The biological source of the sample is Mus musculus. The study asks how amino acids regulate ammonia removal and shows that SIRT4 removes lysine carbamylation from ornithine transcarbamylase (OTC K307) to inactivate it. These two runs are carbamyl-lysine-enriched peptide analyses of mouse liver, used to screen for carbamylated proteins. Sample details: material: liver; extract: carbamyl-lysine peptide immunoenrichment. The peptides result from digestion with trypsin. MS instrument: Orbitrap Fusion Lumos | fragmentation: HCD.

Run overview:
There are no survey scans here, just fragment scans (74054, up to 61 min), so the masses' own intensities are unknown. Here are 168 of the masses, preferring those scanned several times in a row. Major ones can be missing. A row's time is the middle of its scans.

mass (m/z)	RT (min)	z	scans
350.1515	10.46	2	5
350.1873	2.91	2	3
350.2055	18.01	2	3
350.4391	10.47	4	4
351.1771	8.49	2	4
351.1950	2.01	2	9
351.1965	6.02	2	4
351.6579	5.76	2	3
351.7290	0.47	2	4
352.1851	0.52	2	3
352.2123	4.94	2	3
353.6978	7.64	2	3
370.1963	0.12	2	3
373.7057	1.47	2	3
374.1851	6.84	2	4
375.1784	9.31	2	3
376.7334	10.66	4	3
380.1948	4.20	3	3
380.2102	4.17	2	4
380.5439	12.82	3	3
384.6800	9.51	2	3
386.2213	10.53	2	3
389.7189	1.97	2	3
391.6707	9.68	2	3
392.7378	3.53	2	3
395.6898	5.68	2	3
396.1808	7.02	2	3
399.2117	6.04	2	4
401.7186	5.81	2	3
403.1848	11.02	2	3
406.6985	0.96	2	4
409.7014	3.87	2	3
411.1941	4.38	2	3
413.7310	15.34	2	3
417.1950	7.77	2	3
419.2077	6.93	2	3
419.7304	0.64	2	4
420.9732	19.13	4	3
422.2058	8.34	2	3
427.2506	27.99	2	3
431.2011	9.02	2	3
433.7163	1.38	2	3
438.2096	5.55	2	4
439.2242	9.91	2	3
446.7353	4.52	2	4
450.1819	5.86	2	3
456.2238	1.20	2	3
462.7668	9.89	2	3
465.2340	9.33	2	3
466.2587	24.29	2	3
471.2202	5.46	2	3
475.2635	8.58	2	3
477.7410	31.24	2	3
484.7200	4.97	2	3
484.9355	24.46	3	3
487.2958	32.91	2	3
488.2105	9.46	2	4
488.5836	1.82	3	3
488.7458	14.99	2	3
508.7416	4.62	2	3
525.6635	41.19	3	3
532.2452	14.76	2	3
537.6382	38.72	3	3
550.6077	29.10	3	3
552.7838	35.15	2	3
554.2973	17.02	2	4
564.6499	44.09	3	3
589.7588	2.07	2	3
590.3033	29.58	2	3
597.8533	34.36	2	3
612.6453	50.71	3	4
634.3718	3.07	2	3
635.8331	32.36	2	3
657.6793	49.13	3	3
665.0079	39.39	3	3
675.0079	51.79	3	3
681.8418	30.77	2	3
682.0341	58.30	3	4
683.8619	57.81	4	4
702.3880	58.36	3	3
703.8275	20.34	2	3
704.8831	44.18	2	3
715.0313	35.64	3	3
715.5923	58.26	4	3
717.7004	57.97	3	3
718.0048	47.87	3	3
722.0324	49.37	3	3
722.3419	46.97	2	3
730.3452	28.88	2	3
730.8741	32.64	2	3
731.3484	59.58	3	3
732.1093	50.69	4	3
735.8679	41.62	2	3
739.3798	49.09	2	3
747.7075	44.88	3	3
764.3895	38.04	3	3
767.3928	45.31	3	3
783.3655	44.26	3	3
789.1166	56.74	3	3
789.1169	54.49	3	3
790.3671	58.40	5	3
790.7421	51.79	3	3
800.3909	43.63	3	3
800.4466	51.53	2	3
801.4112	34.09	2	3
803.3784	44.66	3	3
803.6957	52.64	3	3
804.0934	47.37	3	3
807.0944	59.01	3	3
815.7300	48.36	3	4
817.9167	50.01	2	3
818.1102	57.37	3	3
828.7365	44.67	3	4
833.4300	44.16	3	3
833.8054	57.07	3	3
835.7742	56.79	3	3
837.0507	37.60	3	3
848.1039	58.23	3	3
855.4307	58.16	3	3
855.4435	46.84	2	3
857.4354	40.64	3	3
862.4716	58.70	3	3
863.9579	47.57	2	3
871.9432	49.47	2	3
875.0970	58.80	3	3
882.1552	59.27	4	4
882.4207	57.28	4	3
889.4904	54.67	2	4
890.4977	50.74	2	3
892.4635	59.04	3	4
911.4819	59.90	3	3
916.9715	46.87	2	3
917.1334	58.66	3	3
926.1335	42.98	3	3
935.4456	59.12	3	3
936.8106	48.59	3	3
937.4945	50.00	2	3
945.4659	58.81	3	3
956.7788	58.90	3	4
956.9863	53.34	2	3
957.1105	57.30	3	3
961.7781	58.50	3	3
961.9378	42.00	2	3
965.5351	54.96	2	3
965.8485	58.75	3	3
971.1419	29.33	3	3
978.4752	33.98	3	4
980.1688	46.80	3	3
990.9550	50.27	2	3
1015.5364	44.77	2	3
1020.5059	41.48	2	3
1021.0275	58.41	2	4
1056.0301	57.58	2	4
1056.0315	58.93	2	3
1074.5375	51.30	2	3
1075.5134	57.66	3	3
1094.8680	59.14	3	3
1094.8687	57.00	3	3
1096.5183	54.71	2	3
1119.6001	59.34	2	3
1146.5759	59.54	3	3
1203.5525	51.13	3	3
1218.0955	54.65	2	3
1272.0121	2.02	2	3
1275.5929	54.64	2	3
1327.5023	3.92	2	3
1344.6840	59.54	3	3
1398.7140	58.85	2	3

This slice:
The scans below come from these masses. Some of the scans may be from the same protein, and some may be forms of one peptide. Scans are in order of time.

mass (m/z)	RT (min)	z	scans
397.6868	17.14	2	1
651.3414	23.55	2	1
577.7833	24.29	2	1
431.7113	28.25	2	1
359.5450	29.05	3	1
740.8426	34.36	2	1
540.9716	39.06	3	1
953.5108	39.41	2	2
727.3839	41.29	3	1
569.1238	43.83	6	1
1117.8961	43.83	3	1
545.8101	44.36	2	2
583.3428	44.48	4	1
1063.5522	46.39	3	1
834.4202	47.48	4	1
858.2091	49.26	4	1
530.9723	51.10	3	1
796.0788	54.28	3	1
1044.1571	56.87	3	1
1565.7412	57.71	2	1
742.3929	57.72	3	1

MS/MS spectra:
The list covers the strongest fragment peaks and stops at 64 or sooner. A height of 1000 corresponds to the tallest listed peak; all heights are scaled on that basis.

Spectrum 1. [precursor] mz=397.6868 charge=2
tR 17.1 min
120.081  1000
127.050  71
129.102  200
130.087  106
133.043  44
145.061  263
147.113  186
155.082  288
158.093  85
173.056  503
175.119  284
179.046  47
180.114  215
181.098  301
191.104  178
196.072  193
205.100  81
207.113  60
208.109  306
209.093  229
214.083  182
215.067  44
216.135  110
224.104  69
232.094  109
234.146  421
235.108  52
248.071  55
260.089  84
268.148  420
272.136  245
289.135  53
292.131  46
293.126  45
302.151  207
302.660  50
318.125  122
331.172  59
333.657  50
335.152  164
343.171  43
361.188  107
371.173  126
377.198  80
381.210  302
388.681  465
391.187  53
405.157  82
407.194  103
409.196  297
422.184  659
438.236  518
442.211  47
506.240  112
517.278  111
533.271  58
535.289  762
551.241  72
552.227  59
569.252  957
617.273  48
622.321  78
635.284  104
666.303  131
Top hit: DGSPGFSK
P(correct): 99%
From: Glycine N-methyltransferase (Gnmt, Q9QXF8)
Annotated peaks:
immonium F	120.08
y5	535.29
y4	438.24
b2	173.06
precursor-H2O++	388.68
y2	234.15
y5++	268.15
y3	381.21
internal PG	155.08
a2	145.06
internal PGF	302.15
y1-H2O	129.10
y1	147.11
y5-H2O	517.28
y2-H2O	216.14
a3	232.09
y1-NH3	130.09
b3	260.09
y6	622.32
internal FS-CO	207.11
y7-H2O++	331.17
internal FS	235.11
y6-H2O++	302.66
internal GFS	292.13

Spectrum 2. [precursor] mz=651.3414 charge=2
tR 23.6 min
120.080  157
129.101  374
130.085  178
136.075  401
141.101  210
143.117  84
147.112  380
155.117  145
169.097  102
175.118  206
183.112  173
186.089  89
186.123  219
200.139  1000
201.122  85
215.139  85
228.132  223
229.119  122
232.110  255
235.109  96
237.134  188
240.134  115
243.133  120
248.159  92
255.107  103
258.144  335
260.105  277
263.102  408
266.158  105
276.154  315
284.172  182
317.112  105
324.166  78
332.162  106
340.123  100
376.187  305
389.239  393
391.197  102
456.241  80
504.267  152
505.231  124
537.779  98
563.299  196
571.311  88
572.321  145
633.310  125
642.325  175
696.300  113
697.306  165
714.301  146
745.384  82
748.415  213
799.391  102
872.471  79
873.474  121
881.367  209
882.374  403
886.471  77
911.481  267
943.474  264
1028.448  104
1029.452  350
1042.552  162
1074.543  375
Top hit: NIYYK[+57.0215]SDLTK
P(correct): 75%
Runners-up: none of these (25%)
From: Glycine N-methyltransferase (Gnmt, Q9QXF8), if the peptide is right
Annotated peaks:
a2	200.14
immonium Y	136.08
y1	147.11
y8	1074.54
y1-H2O	129.10
y7	911.48
b2	228.13
y6	748.42
y5	563.30
y1-NH3	130.09
precursor-H2O++	642.33
b3	391.20
y8++	537.78
y2	248.16
y7++	456.24

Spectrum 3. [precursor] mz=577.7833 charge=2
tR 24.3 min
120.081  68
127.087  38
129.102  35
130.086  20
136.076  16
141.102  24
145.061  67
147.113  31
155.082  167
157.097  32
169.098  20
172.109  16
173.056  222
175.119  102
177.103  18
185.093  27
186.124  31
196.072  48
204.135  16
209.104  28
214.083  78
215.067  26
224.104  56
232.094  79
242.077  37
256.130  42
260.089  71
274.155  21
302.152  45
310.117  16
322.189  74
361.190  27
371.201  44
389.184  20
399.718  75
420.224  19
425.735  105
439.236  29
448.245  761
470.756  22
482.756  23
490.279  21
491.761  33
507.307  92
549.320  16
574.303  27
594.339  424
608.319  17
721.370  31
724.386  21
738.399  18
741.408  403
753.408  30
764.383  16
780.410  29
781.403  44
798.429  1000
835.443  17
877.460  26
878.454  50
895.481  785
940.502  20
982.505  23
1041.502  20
Compared with scan 1, this peptide measures about 360.19 Da heavier. Recurring here: scan 1's b2 and b3. Moved by the same mass: scan 1's y1 to 507.31 (y3 here), y2 to 594.34 (y4 here), y3 to 741.41 (y5 here), y4 to 798.43 (y6 here), y5 to 895.48 (y7 here).
Top hit: DGSPGFSK[+57.0215]FR
P(correct): 90%
From: Glycine N-methyltransferase (Gnmt, Q9QXF8)
Annotated peaks:
y6	798.43
y7	895.48
y7++	448.25
y4	594.34
y5	741.41
b2	173.06
internal PG	155.08
y1	175.12
y3	507.31
a3	232.09
y6++	399.72
y2	322.19
b3	260.09
immonium F	120.08
a2	145.06
y7-NH3	878.45
internal PGF	302.15
y6-NH3	781.40
internal PG-CO	127.09
b3-H2O	242.08
y8++	491.76
internal SP-CO	157.10
internal PGFSK[+57.0215]F	721.37
y7-H2O++	439.24
internal PGFSK[+57.0215]	574.30
internal SP	185.09
y8-H2O++	482.76
y8	982.51
y5-NH3	724.39
y3-NH3	490.28
internal SPGF	389.18
internal FSK[+57.0215]	420.22

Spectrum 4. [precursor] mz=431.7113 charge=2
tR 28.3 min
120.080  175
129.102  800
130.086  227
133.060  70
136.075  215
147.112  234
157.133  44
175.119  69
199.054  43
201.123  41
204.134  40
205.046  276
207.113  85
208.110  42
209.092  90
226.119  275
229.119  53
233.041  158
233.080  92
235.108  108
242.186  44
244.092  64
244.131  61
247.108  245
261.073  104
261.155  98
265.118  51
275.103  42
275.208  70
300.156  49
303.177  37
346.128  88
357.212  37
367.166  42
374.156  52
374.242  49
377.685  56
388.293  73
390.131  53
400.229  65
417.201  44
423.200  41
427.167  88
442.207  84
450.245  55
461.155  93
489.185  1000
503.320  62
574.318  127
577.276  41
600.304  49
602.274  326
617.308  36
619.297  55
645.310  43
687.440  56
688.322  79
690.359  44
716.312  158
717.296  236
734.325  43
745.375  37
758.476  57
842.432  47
Top hit: KLDDDEK
P(correct): 45%
Runners-up: none of these (55%)
From: Inhibitor of nuclear factor kappa-B kinase subunit epsilon (Ikbke, Q9R0T8), if the peptide is right
Annotated peaks:
y4-NH3	489.19
y1-H2O	129.10
y6-NH3	717.30
y1	147.11
y1-NH3	130.09
b6	716.31
y3-NH3	374.16
b2	242.19
y6	734.33
precursor-NH3++	423.20
b3	357.21

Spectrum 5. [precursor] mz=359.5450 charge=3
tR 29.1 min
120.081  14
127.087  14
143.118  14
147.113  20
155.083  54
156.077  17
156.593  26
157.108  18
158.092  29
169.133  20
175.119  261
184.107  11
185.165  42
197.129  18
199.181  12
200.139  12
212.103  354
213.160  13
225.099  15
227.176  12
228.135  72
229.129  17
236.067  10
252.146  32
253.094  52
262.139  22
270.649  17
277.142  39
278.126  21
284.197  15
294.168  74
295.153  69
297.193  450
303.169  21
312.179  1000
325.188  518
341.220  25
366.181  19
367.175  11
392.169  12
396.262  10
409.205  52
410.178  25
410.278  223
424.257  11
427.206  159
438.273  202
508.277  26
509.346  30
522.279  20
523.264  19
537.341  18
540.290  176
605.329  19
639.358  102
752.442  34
Top hit: PGGLLVIDHR
P(correct): 99%
From: Glycine N-methyltransferase (Gnmt, Q9QXF8)
Annotated peaks:
y2	312.18
b4	325.19
a4	297.19
b3	212.10
y1	175.12
a5	410.28
b5	438.27
y4	540.29
y3	427.21
y5	639.36
y2-H2O	294.17
internal GGL	228.14
y2-NH3	295.15
b2	155.08
internal DH	253.09
internal LV-CO	185.17
y6	752.44
a6	509.35
y1-NH3	158.09
y2++	156.59
internal GGLL	341.22
y3-NH3	410.18
y4-H2O	522.28
y4-NH3	523.26
internal IDH	366.18
b6	537.34
y1-H2O	157.11
y4++	270.65
internal GLL	284.20
internal DH-CO	225.10
a2	127.09
internal LV	213.16
internal LL-CO	199.18
internal LL	227.18
a3	184.11

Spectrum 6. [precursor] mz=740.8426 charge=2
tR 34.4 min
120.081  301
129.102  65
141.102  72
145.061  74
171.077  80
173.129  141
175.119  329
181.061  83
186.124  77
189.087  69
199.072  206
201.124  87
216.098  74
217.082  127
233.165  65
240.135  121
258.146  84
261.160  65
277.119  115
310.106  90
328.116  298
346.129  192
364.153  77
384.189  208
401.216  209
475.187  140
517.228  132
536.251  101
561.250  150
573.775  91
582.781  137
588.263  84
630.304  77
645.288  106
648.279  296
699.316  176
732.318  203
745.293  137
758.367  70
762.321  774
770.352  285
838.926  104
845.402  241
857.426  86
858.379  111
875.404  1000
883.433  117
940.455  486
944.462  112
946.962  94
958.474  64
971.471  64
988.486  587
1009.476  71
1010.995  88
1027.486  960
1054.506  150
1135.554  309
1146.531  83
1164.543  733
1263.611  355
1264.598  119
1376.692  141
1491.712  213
Top hit: ESEFLLNSC[+57.0215]PER
P(correct): 99%
From: IgG receptor FcRn large subunit p51 (Fcgrt, Q61559)
Annotated peaks:
y7	875.40
y6	762.32
y8	988.49
y1	175.12
y9	1135.55
immonium F	120.08
b3-H2O	328.12
y5	648.28
y3	401.22
y3-NH3	384.19
b2-H2O	199.07
precursor-NH3++	732.32
b3	346.13
y4	561.25
b4-H2O	475.19
y6-NH3	745.29
b2	217.08
y10	1264.60
internal EF	277.12
y7-NH3	858.38
b5-H2O	588.26
internal SEF	364.15
a2	189.09
internal FL-CO	233.17
internal FL	261.16
y8-NH3	971.47

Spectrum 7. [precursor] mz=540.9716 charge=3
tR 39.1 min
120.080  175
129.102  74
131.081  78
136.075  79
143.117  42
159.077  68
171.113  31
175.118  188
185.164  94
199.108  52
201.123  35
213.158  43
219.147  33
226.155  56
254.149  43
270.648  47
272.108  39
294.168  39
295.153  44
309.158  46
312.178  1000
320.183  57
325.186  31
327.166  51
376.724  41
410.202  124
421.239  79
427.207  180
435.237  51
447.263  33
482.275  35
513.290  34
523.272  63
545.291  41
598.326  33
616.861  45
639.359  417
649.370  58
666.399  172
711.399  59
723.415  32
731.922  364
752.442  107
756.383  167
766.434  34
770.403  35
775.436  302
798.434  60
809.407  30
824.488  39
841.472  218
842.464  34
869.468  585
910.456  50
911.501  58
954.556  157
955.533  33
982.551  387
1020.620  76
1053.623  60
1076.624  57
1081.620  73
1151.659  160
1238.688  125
Relative to scan 5, this peptide measures about 544.28 Da heavier. Shared peaks include that scan's y1, y2, y3, y4++, y5 and y6. Moved by the same mass: that scan's b3 to 756.38 (b8 here), b4 to 869.47 (b9 here), b5 to 982.55 (b10 here), b6 to 1081.62 (b11 here).
Top hit: ASMVRPGGLLVIDHR
P(correct): 99%
From: Glycine N-methyltransferase (Gnmt, Q9QXF8)
Annotated peaks:
y2	312.18
b9	869.47
y5	639.36
b10	982.55
y13++	731.92
y14++	775.44
a9	841.47
y1	175.12
y3	427.21
y12++	666.40
b8	756.38
a10	954.56
y6	752.44
internal LV-CO	185.16
a2	131.08
b11	1081.62
b2	159.08
a11	1053.62
y10	1076.62
y5++	320.18
b9++	435.24
y4++	270.65
y11++	616.86
y2-NH3	295.15
internal LV	213.16
internal GL-CO	143.12
y6++	376.72
b5	545.29
y2-H2O	294.17
b3-H2O	272.11
y14-H2O++	766.43
internal PGGL	325.19
internal GL	171.11

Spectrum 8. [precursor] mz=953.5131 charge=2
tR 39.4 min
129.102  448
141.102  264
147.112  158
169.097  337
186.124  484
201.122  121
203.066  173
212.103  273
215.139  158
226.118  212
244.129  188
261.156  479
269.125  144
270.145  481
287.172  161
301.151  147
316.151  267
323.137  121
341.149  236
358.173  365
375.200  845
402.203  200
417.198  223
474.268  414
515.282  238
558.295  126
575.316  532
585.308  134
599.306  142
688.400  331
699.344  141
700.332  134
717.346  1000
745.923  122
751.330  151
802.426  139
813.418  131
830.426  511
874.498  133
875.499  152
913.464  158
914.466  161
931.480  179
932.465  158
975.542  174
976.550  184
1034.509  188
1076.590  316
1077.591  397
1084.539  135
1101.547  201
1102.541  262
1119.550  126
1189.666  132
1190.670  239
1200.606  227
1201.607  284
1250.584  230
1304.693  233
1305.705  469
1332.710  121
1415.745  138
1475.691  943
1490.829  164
Top hit: SDLTK[+57.0215]DITTSVLTVNNK
P(correct): 75%
Runners-up: none of these (25%)
From: Glycine N-methyltransferase (Gnmt, Q9QXF8), if the peptide is right
Annotated peaks:
b6	717.35
y3	375.20
y5	575.32
b7	830.43
y2	261.16
y1-H2O	129.10
y4	474.27
y10 13C	1077.59
y3-NH3	358.17
y6	688.40
y10	1076.59
b11-NH3	1201.61
b3	316.15
b10-NH3	1102.54
internal DLTK[+57.0215]	515.28
y12	1304.69
b11-H2O	1200.61
b4	417.20
b10-H2O	1101.55
y2-NH3	244.13
y9 13C	976.55
b8	931.48
y9	975.54
b2	203.07
internal TK[+57.0215]	287.17
b8-H2O 13C	914.47
b8-H2O	913.46
y1	147.11
internal LT	215.14
internal K[+57.0215]D	301.15
a7	802.43
b13-NH3	1415.75
y8	874.50
y11	1189.67
y5-NH3	558.30
b10	1119.55
internal TV	201.12

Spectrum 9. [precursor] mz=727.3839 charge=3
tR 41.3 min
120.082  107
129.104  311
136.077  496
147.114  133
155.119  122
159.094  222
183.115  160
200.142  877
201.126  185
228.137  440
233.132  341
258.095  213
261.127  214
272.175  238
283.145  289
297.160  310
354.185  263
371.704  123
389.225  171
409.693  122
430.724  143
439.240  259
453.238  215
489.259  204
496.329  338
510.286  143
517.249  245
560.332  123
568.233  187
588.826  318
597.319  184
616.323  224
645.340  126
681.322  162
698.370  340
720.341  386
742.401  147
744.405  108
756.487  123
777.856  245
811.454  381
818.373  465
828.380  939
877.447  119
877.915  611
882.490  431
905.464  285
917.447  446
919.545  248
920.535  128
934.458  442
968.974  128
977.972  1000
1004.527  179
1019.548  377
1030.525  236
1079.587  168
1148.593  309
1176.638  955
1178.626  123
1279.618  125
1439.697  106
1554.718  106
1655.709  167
Top hit: PYKPGQAYVPC[+57.0215]YFIHVLK
P(correct): 99%
From: Glycine N-methyltransferase (Gnmt, Q9QXF8)
Annotated peaks:
y9	1176.64
immonium Y	136.08
internal PC[+57.0215]YFIH	818.37
a2	233.13
y4	496.33
y9++	588.83
y1-H2O	129.10
internal PGQ	283.15
b8	905.46
internal PGQA	354.19
y7	919.55
b13-NH3++	777.86
internal PGQAY	517.25
b8++	453.24
b2	261.13
internal PC[+57.0215]YF	568.23
b9	1004.53
b3	389.23
y8	1079.59
internal PC[+57.0215]YFI	681.32
b7	742.40
y1	147.11
y6	756.49
b7++	371.70
immonium F	120.08
b13-NH3	1554.72

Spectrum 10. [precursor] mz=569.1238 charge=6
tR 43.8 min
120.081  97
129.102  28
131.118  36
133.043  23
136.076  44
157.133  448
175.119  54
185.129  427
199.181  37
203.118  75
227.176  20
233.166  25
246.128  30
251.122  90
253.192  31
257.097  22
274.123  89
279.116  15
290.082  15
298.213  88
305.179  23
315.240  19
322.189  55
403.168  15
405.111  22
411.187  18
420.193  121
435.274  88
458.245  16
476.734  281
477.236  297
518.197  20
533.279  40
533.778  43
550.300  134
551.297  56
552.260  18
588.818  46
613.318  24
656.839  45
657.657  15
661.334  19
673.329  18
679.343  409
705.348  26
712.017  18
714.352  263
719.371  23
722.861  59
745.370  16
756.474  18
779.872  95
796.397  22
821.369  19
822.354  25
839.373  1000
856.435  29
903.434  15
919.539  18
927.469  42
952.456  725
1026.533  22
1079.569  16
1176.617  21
Top hit: C[+57.0215]QHSVLGDFKPYK[+58.0055]PGQAYVPC[+57.0215]YFIHVLK
P(correct): 15%
Runners-up: C[+57.0215]QHSVLGDFK[+58.0055]PYKPGQAYVPC[+57.0215]YFIHVLK (15%); none of these (70%)
The fragments leave the site open.
From: Glycine N-methyltransferase (Gnmt, Q9QXF8), if the peptide is right
Annotated peaks (top candidate):
immonium F	120.08
y9++	588.82
immonium Y	136.08
y1-H2O	129.10
a1	133.04
b4++	257.10
y9	1176.62
y6	756.47
y7	919.54
b19+++	745.37
y8	1079.57

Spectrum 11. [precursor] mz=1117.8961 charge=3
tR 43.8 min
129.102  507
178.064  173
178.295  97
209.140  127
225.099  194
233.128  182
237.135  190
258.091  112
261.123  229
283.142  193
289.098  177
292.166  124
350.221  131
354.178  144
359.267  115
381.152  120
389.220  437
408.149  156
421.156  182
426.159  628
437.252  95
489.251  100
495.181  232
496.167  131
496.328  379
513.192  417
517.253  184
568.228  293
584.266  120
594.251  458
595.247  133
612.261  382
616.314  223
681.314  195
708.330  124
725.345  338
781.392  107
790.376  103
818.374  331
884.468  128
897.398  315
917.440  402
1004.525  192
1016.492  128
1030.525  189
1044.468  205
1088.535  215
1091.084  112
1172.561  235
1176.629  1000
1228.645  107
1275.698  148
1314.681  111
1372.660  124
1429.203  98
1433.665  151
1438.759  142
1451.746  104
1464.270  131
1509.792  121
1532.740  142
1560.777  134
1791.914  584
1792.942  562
Compared with scan 9, this peptide measures about 1171.54 Da heavier. The peaks in common include scan 9's y4 and y9. Shifted by that mass: scan 9's b3 to 1560.78 (b13 here).
Top hit: C[+57.0215]QHSVLGDFKPYKPGQAYVPC[+57.0215]YFIHVLK
P(correct): 99%
From: Glycine N-methyltransferase (Gnmt, Q9QXF8)
Annotated peaks:
y9	1176.63
b3	426.16
y15	1791.91
y1-H2O	129.10
b5-H2O	594.25
internal KPY	389.22
b4	513.19
b5	612.26
y4	496.33
b6	725.35
internal PC[+57.0215]YFIH	818.37
b8	897.40
internal PC[+57.0215]YF	568.23
b10	1172.56
b4-H2O	495.18
internal PY	261.12
internal PGQAYV	616.31
b19++	1088.54
b9	1044.47
internal PC[+57.0215]YFI	681.31
internal HS	225.10
internal PGQ	283.14
internal HV	237.14
internal PC[+57.0215]Y	421.16
internal PY-CO	233.13
b2	289.10
b3-H2O	408.15
y10	1275.70
internal PGQA	354.18
y11	1438.76
b13	1560.78
internal IHV	350.22
b4-NH3	496.17
internal HV-CO	209.14
b12-NH3++	708.33
internal YK	292.17
y12	1509.79
a5	584.27
y3	359.27
internal PC[+57.0215]	258.09
internal HSVL	437.25

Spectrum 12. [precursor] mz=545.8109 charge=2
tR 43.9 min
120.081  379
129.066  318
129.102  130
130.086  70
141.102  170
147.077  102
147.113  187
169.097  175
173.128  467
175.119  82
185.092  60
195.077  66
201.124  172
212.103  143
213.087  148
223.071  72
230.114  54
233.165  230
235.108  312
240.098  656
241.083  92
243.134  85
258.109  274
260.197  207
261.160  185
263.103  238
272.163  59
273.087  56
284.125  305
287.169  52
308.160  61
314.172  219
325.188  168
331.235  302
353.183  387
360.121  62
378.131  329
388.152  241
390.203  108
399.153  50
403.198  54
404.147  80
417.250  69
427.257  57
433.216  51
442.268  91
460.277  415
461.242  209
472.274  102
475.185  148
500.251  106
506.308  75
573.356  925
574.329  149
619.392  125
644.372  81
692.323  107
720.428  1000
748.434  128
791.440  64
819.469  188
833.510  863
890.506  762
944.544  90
Top hit: EQLFLEALK
P(correct): 99%
From: IgG receptor FcRn large subunit p51 (Fcgrt, Q61559)
Annotated peaks:
y6	720.43
y5	573.36
y7	833.51
b2-H2O	240.10
y4	460.28
b3-H2O	353.18
immonium F	120.08
y3	331.24
b2	258.11
internal LF-CO	233.17
internal LEA	314.17
internal FLEA	461.24
y2	260.20
y1	147.11
internal LF	261.16
y1-H2O	129.10
internal FLE	390.20
b4-H2O	500.25
b2-NH3	241.08
y4-H2O	442.27
y8-NH3	944.54
internal LE	243.13
y1-NH3	130.09
internal LEAL	427.26
a2	230.11

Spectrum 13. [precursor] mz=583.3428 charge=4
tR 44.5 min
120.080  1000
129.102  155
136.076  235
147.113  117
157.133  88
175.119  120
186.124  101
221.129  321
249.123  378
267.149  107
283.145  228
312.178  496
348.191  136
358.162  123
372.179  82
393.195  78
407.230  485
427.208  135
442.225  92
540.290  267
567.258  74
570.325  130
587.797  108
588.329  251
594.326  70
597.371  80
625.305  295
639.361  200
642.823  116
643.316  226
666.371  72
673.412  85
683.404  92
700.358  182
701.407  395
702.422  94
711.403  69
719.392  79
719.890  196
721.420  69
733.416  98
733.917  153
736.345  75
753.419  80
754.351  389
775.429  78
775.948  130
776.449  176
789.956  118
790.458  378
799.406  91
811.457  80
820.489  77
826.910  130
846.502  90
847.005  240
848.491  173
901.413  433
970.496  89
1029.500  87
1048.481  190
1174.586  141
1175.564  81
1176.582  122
Top hit: LALK[+57.0215]NIASMVRPGGLLVIDHR
P(correct): 35%
Runners-up: none of these (65%)
From: Glycine N-methyltransferase (Gnmt, Q9QXF8), if the peptide is right
Annotated peaks:
y2	312.18
y4	540.29
y5	639.36
y7-NH3	848.49
b14++ 13C	733.92
y3	427.21
y1	175.12
b15++	789.96
b14++	733.42
b16++	846.50
a2	157.13
b5	597.37
y14++	775.43

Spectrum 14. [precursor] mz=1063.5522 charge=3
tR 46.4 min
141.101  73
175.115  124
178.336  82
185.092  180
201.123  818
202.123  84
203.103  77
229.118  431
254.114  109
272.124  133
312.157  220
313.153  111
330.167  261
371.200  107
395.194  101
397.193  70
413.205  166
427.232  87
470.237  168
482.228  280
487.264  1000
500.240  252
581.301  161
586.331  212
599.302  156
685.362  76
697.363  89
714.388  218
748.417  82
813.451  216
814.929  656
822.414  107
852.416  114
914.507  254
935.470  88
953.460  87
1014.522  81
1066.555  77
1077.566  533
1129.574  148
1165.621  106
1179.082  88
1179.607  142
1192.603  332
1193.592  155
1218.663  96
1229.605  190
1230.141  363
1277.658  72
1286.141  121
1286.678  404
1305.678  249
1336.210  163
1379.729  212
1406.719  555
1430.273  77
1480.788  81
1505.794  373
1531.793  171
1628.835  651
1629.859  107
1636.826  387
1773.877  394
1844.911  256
Top hit: DITTSVLTVNNK[+58.0055]AHMVTLDYTVQVPGTGR
P(correct): 70%
Runners-up: none of these (30%)
From: Glycine N-methyltransferase (Gnmt, Q9QXF8), if the peptide is right
Annotated peaks:
y5	487.26
a2	201.12
y13	1406.72
y10	1077.57
b2	229.12
y23++	1286.68
y16	1773.88
y15	1636.83
y14	1505.79
y22++	1230.14
y11	1192.60
b3	330.17
y17	1844.91
y9	914.51
b5-H2O	500.24
y12	1305.68
b3-H2O	312.16
y7	714.39
y8	813.45
y6	586.33
y25++	1379.73
b22-NH3++	1229.61
internal TT-H2O	185.09
y5-NH3	470.24
b4-H2O	413.21
y24++	1336.21
b6-H2O	599.30
b20-NH3++	1129.57
y21++	1179.61
internal PGTG	313.15
y7-NH3	697.36
y27++	1480.79
internal TT	203.10
y23-H2O++	1277.66

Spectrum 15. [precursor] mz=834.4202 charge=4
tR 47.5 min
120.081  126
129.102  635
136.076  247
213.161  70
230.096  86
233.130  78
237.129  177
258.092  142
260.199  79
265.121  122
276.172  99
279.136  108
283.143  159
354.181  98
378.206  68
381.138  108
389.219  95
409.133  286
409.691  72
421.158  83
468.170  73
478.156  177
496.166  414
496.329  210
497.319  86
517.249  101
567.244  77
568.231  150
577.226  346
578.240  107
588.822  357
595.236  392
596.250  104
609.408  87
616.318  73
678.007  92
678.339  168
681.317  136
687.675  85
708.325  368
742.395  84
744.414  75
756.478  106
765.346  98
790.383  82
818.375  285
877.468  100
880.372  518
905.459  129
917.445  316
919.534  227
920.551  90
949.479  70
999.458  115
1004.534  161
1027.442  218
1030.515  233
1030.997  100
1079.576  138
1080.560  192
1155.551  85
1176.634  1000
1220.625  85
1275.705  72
Compared with scan 11, the neutral mass is about 17.01 Da lighter. Recurring here: that scan's y4, y9 and y10. Moved by the same mass: scan 11's b4 to 496.17, b5 to 595.24, b6 to 708.33, b8 to 880.37, b9 to 1027.44.
Top hit: C[+57.0215]Q[-17.0265]HSVLGDFKPYKPGQAYVPC[+57.0215]YFIHVLK
P(correct): 75%
Runners-up: none of these (25%)
From: Glycine N-methyltransferase (Gnmt, Q9QXF8), if the peptide is right
Annotated peaks:
y9	1176.63
y1-H2O	129.10
b8	880.37
b4	496.17
b5	595.24
b6	708.33
y9++	588.82
b5-H2O	577.23
b3	409.13
internal PC[+57.0215]YFIH	818.38
immonium Y	136.08
b9	1027.44
y4	496.33
b4-H2O	478.16
internal PGQ	283.14
internal PC[+57.0215]YF	568.23
internal PC[+57.0215]	258.09
y8	1079.58
internal PC[+57.0215]YFI	681.32
immonium F	120.08
a3	381.14
y6	756.48
internal PGQAY	517.25
internal FK	276.17
b7	765.35
internal PGQA	354.18
internal KPY	389.22
y5	609.41
internal PC[+57.0215]-CO	230.10
b10	1155.55
internal PC[+57.0215]Y	421.16
y2	260.20
a5	567.24
a4	468.17
internal PGQAYV	616.32
y10	1275.71
internal VL	213.16

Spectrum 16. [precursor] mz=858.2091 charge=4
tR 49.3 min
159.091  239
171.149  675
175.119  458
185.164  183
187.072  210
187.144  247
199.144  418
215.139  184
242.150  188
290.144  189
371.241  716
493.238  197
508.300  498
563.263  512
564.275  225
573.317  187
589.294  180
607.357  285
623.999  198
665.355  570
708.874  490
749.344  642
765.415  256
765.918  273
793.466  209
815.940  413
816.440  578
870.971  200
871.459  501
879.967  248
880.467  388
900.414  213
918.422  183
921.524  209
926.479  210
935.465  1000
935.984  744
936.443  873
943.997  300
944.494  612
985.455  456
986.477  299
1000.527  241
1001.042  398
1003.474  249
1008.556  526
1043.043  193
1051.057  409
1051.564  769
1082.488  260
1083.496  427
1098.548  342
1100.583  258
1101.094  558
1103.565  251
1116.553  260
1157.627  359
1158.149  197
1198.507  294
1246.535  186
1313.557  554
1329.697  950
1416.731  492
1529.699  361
Top hit: VVSGSGTQEASILVTIQQTLSPSHSQSVVHPVR at M+1
P(correct): 75%
Runners-up: VVSGSGTQEASILVTIQ[+0.9840]QTLSPSHSQSVVHPVR (10%); none of these (15%)
From: Basement membrane-specific heparan sulfate proteoglycan core protein (Hspg2, E9PZ16)
Annotated peaks (top candidate):
y17-NH3++	935.47
y12	1329.70
y19++ 13C	1051.56
y3	371.24
a2	171.15
y17++ 13C	944.49
y15++ 13C	816.44
y12++	665.36
y20++ 13C	1101.09
y9	1008.56
y16-NH3++	871.46
y4	508.30
y13	1416.73
y13++	708.87
y1	175.12
b11-H2O	985.46
b2	199.14
y15++	815.94
y19++	1051.06
y16++ 13C	880.47
b12-H2O	1098.55
y17++	944.00
y5	607.36
y14++ 13C	765.92
b12	1116.55
y20++	1100.58
y14++	765.42
b11	1003.47
y16++	879.97
internal TI-CO	187.14
y18++	1000.53
y7	793.47
y8	921.52
y16-H2O++	870.97
internal IQ	242.15
y10++	573.32
internal TI	215.14

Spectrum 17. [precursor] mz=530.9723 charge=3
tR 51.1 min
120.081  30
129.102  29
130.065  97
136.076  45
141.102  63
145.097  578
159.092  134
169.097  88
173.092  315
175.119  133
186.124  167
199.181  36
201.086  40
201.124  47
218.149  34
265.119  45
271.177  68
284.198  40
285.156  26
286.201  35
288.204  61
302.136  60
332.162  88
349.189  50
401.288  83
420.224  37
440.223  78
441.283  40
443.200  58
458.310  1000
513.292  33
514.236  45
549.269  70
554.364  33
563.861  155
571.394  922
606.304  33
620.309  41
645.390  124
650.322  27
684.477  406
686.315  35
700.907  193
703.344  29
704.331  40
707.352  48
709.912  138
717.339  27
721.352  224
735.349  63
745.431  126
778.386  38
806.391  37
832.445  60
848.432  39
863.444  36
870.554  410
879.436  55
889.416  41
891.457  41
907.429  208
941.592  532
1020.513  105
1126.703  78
Top hit: TAEYK[+57.0215]AWLLGLLR
P(correct): 90%
From: Glycine N-methyltransferase (Gnmt, Q9QXF8)
Annotated peaks:
y4	458.31
y5	571.39
a2	145.10
y8	941.59
y7	870.55
y6	684.48
b2	173.09
b6	721.35
b7	907.43
y11-H2O++	700.91
y9++	563.86
y11++	709.91
immonium W	159.09
y1	175.12
y12++	745.43
y10++	645.39
b8	1020.51
y3	401.29
y9	1126.70
internal AEYK[+57.0215]	549.27
y2-NH3	271.18
y2	288.20
b3	302.14
a7	879.44
internal YK[+57.0215]	349.19
immonium Y	136.08
b7-H2O	889.42
internal LLG	284.20
y4-NH3	441.28
b6-NH3	704.33
internal AE	201.09
internal YK[+57.0215]A	420.22
y5++	286.20
internal YK[+57.0215]AW	606.30
y5-NH3	554.36
b6-H2O	703.34
b5	650.32

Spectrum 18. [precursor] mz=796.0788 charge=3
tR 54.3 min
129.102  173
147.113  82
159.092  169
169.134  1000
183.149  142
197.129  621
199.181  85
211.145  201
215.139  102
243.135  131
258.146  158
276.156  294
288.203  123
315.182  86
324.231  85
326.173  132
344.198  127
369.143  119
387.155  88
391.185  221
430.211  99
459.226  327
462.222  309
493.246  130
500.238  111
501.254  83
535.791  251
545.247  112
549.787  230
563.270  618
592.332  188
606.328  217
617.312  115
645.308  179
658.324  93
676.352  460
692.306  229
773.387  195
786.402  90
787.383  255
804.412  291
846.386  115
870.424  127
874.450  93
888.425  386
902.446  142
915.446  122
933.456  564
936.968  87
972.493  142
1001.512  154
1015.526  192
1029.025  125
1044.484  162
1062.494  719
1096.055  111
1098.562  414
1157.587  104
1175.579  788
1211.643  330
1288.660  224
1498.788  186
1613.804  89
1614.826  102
Top hit: PVFDWKDPLILEEQLTADEK
P(correct): 99%
From: Glutaryl-CoA dehydrogenase, mitochondrial (Gcdh, Q60759)
Annotated peaks:
a2	169.13
y10	1175.58
y9	1062.49
b2	197.13
y5	563.27
y8	933.46
y6	676.35
b9	1098.56
b7	888.43
b10	1211.64
b4	459.23
y4	462.22
y2	276.16
y7	804.41
y7-NH3	787.38
b9++	549.79
y11	1288.66
y3	391.19
b10++	606.33
internal PL	211.15
b6	773.39
y13	1498.79
b5	645.31
y1-H2O	129.10
immonium W	159.09
y9-H2O	1044.48
y2-H2O	258.15
internal PL-CO	183.15
internal DPL	326.17
internal LE	243.14
b8++	493.25
b7-H2O	870.42
b3	344.20
y8-H2O	915.45
a5	617.31
internal LEEQ	500.24
y10-H2O	1157.59
internal LT	215.14
internal DWK	430.21
y7-H2O	786.40
y14	1613.80
internal WK	315.18
internal PLI	324.23
y1	147.11

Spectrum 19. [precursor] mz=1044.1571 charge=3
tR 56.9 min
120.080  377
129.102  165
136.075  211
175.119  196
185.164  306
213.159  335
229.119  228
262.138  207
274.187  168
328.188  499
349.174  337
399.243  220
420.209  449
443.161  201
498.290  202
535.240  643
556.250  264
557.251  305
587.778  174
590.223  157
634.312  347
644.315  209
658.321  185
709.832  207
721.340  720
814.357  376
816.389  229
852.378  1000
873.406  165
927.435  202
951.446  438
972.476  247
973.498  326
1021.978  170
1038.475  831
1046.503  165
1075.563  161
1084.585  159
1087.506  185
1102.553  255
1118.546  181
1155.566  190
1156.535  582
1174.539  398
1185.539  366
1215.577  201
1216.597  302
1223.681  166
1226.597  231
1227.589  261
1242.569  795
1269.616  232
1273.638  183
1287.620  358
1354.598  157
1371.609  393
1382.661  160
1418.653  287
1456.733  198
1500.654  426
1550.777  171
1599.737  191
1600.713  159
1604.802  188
Top hit: VLDVAC[+57.0215]GTGVDSIMLVEEGFSVMSVDASDK
P(correct): 99%
From: Glycine N-methyltransferase (Gnmt, Q9QXF8)
Annotated peaks:
y8	852.38
y10	1038.48
y12	1242.57
y7	721.34
y5	535.24
b12-H2O	1156.54
b3	328.19
y4	420.21
y9	951.45
y14	1500.65
b12	1174.54
y13	1371.61
immonium F	120.08
y11	1185.54
b13	1287.62
y6	634.31
y3	349.17
b2	213.16
a2	185.16
b14	1418.65
b10	972.48
b13-H2O	1269.62
b8	816.39
internal LD	229.12
y2	262.14
b5	498.29
y15	1599.74
b11	1087.51
b6	658.32
b9	873.41
y1-H2O	129.10
y13-NH3	1354.60

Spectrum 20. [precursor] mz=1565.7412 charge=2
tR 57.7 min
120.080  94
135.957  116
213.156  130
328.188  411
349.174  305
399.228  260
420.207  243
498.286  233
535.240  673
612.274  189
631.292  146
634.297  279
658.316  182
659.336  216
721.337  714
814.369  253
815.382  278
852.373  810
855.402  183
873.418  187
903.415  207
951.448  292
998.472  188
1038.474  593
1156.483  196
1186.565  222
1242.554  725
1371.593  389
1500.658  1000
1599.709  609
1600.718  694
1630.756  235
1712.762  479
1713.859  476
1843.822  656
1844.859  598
The same neutral mass as scan 19, at another charge. Recurring here: that scan's y7, y8, y9, y10, y12, y13, y14 and y15.
Top hit: VLDVAC[+57.0215]GTGVDSIMLVEEGFSVMSVDASDK
P(correct): 99%
From: Glycine N-methyltransferase (Gnmt, Q9QXF8)
Annotated peaks:
y14	1500.66
y8	852.37
y12	1242.55
y7	721.34
y15 13C	1600.72
y5	535.24
y17	1843.82
y15	1599.71
y10	1038.47
b3	328.19
y13	1371.59
y3	349.17
y9	951.45
y6	634.30
y4	420.21
b5	498.29
b9	873.42
b9-H2O	855.40
b6	658.32
b2	213.16
immonium F	120.08

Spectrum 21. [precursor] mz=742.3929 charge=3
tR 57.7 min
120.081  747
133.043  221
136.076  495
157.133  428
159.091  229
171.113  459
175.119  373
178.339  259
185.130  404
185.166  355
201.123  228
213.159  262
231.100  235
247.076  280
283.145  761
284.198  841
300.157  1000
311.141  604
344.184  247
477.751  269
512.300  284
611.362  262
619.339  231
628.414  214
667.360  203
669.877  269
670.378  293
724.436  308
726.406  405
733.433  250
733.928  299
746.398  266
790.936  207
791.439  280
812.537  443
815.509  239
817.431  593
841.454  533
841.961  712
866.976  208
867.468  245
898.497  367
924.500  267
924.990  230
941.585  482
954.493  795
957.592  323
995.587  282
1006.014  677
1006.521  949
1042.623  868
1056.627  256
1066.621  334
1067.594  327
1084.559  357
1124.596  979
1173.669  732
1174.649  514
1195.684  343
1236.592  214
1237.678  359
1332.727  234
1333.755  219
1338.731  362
Top hit: LADMLTEITLGLHAC[+57.0215]LQLGR
P(correct): 90%
From: Glutaryl-CoA dehydrogenase, mitochondrial (Gcdh, Q60759)
Annotated peaks:
b3	300.16
y10	1124.60
internal LGL	284.20
y8	954.49
y15++ 13C	841.96
y7	817.43
y15++	841.45
a2	157.13
y13++	726.41
b2	185.13
y1	175.12
y12	1338.73
y11	1237.68
y9	1067.59
y12++ 13C	670.38
y14++ 13C	791.44
y12++	669.88
y8++	477.75
y6	746.40
internal LTE	344.18
y11++	619.34
immonium C(cam)	133.04
y14++	790.94

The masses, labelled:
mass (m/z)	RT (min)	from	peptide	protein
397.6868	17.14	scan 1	DGSPGFSK	Gnmt
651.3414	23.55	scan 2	NIYYK[+57.0215]SDLTK (uncertain)	Gnmt, if the peptide is right
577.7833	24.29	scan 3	DGSPGFSK[+57.0215]FR	Gnmt
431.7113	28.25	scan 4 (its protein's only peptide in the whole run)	KLDDDEK (only a guess)	Ikbke, if the peptide is right (rests on one peptide)
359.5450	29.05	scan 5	PGGLLVIDHR	Gnmt
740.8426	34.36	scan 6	ESEFLLNSC[+57.0215]PER	Fcgrt
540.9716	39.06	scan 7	ASMVRPGGLLVIDHR	Gnmt
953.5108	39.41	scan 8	SDLTK[+57.0215]DITTSVLTVNNK (uncertain)	Gnmt, if the peptide is right
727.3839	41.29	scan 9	PYKPGQAYVPC[+57.0215]YFIHVLK	Gnmt
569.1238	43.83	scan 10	C[+57.0215]QHSVLGDFKPYK[+58.0055]PGQAYVPC[+57.0215]YFIHVLK (only a guess)	Gnmt, if the peptide is right
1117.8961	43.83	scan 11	C[+57.0215]QHSVLGDFKPYKPGQAYVPC[+57.0215]YFIHVLK	Gnmt
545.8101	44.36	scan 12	EQLFLEALK	Fcgrt
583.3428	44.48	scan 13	LALK[+57.0215]NIASMVRPGGLLVIDHR (only a guess)	Gnmt, if the peptide is right
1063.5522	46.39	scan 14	DITTSVLTVNNK[+58.0055]AHMVTLDYTVQVPGTGR (uncertain)	Gnmt, if the peptide is right
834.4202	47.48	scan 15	C[+57.0215]Q[-17.0265]HSVLGDFKPYKPGQAYVPC[+57.0215]YFIHVLK (uncertain)	Gnmt, if the peptide is right
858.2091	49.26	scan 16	VVSGSGTQEASILVTIQQTLSPSHSQSVVHPVR at M+1 (modification uncertain)	Hspg2
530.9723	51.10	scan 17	TAEYK[+57.0215]AWLLGLLR	Gnmt
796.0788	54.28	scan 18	PVFDWKDPLILEEQLTADEK	Gcdh
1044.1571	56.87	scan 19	VLDVAC[+57.0215]GTGVDSIMLVEEGFSVMSVDASDK	Gnmt
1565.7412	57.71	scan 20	VLDVAC[+57.0215]GTGVDSIMLVEEGFSVMSVDASDK	Gnmt
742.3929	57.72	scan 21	LADMLTEITLGLHAC[+57.0215]LQLGR	Gcdh

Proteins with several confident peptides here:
- Scans 1, 3, 5, 7, 9, 11, 17, 19 and 20: 8 peptides of Glycine N-methyltransferase (Gnmt, Q9QXF8). These scans cover residues 42-54, 61-90, 162-176, 231-240 and 263-290 of its 293 residues. Scans 2, 8, 10, 13, 14 and 15 may belong here too.
- Scans 6 and 12: 2 peptides of IgG receptor FcRn large subunit p51 (Fcgrt, Q61559). These scans cover residues 93-101 and 174-185 of its 365 residues.
- Scans 18 and 21: 2 peptides of Glutaryl-CoA dehydrogenase, mitochondrial (Gcdh, Q60759). These scans cover residues 46-65 and 336-355 of its 438 residues.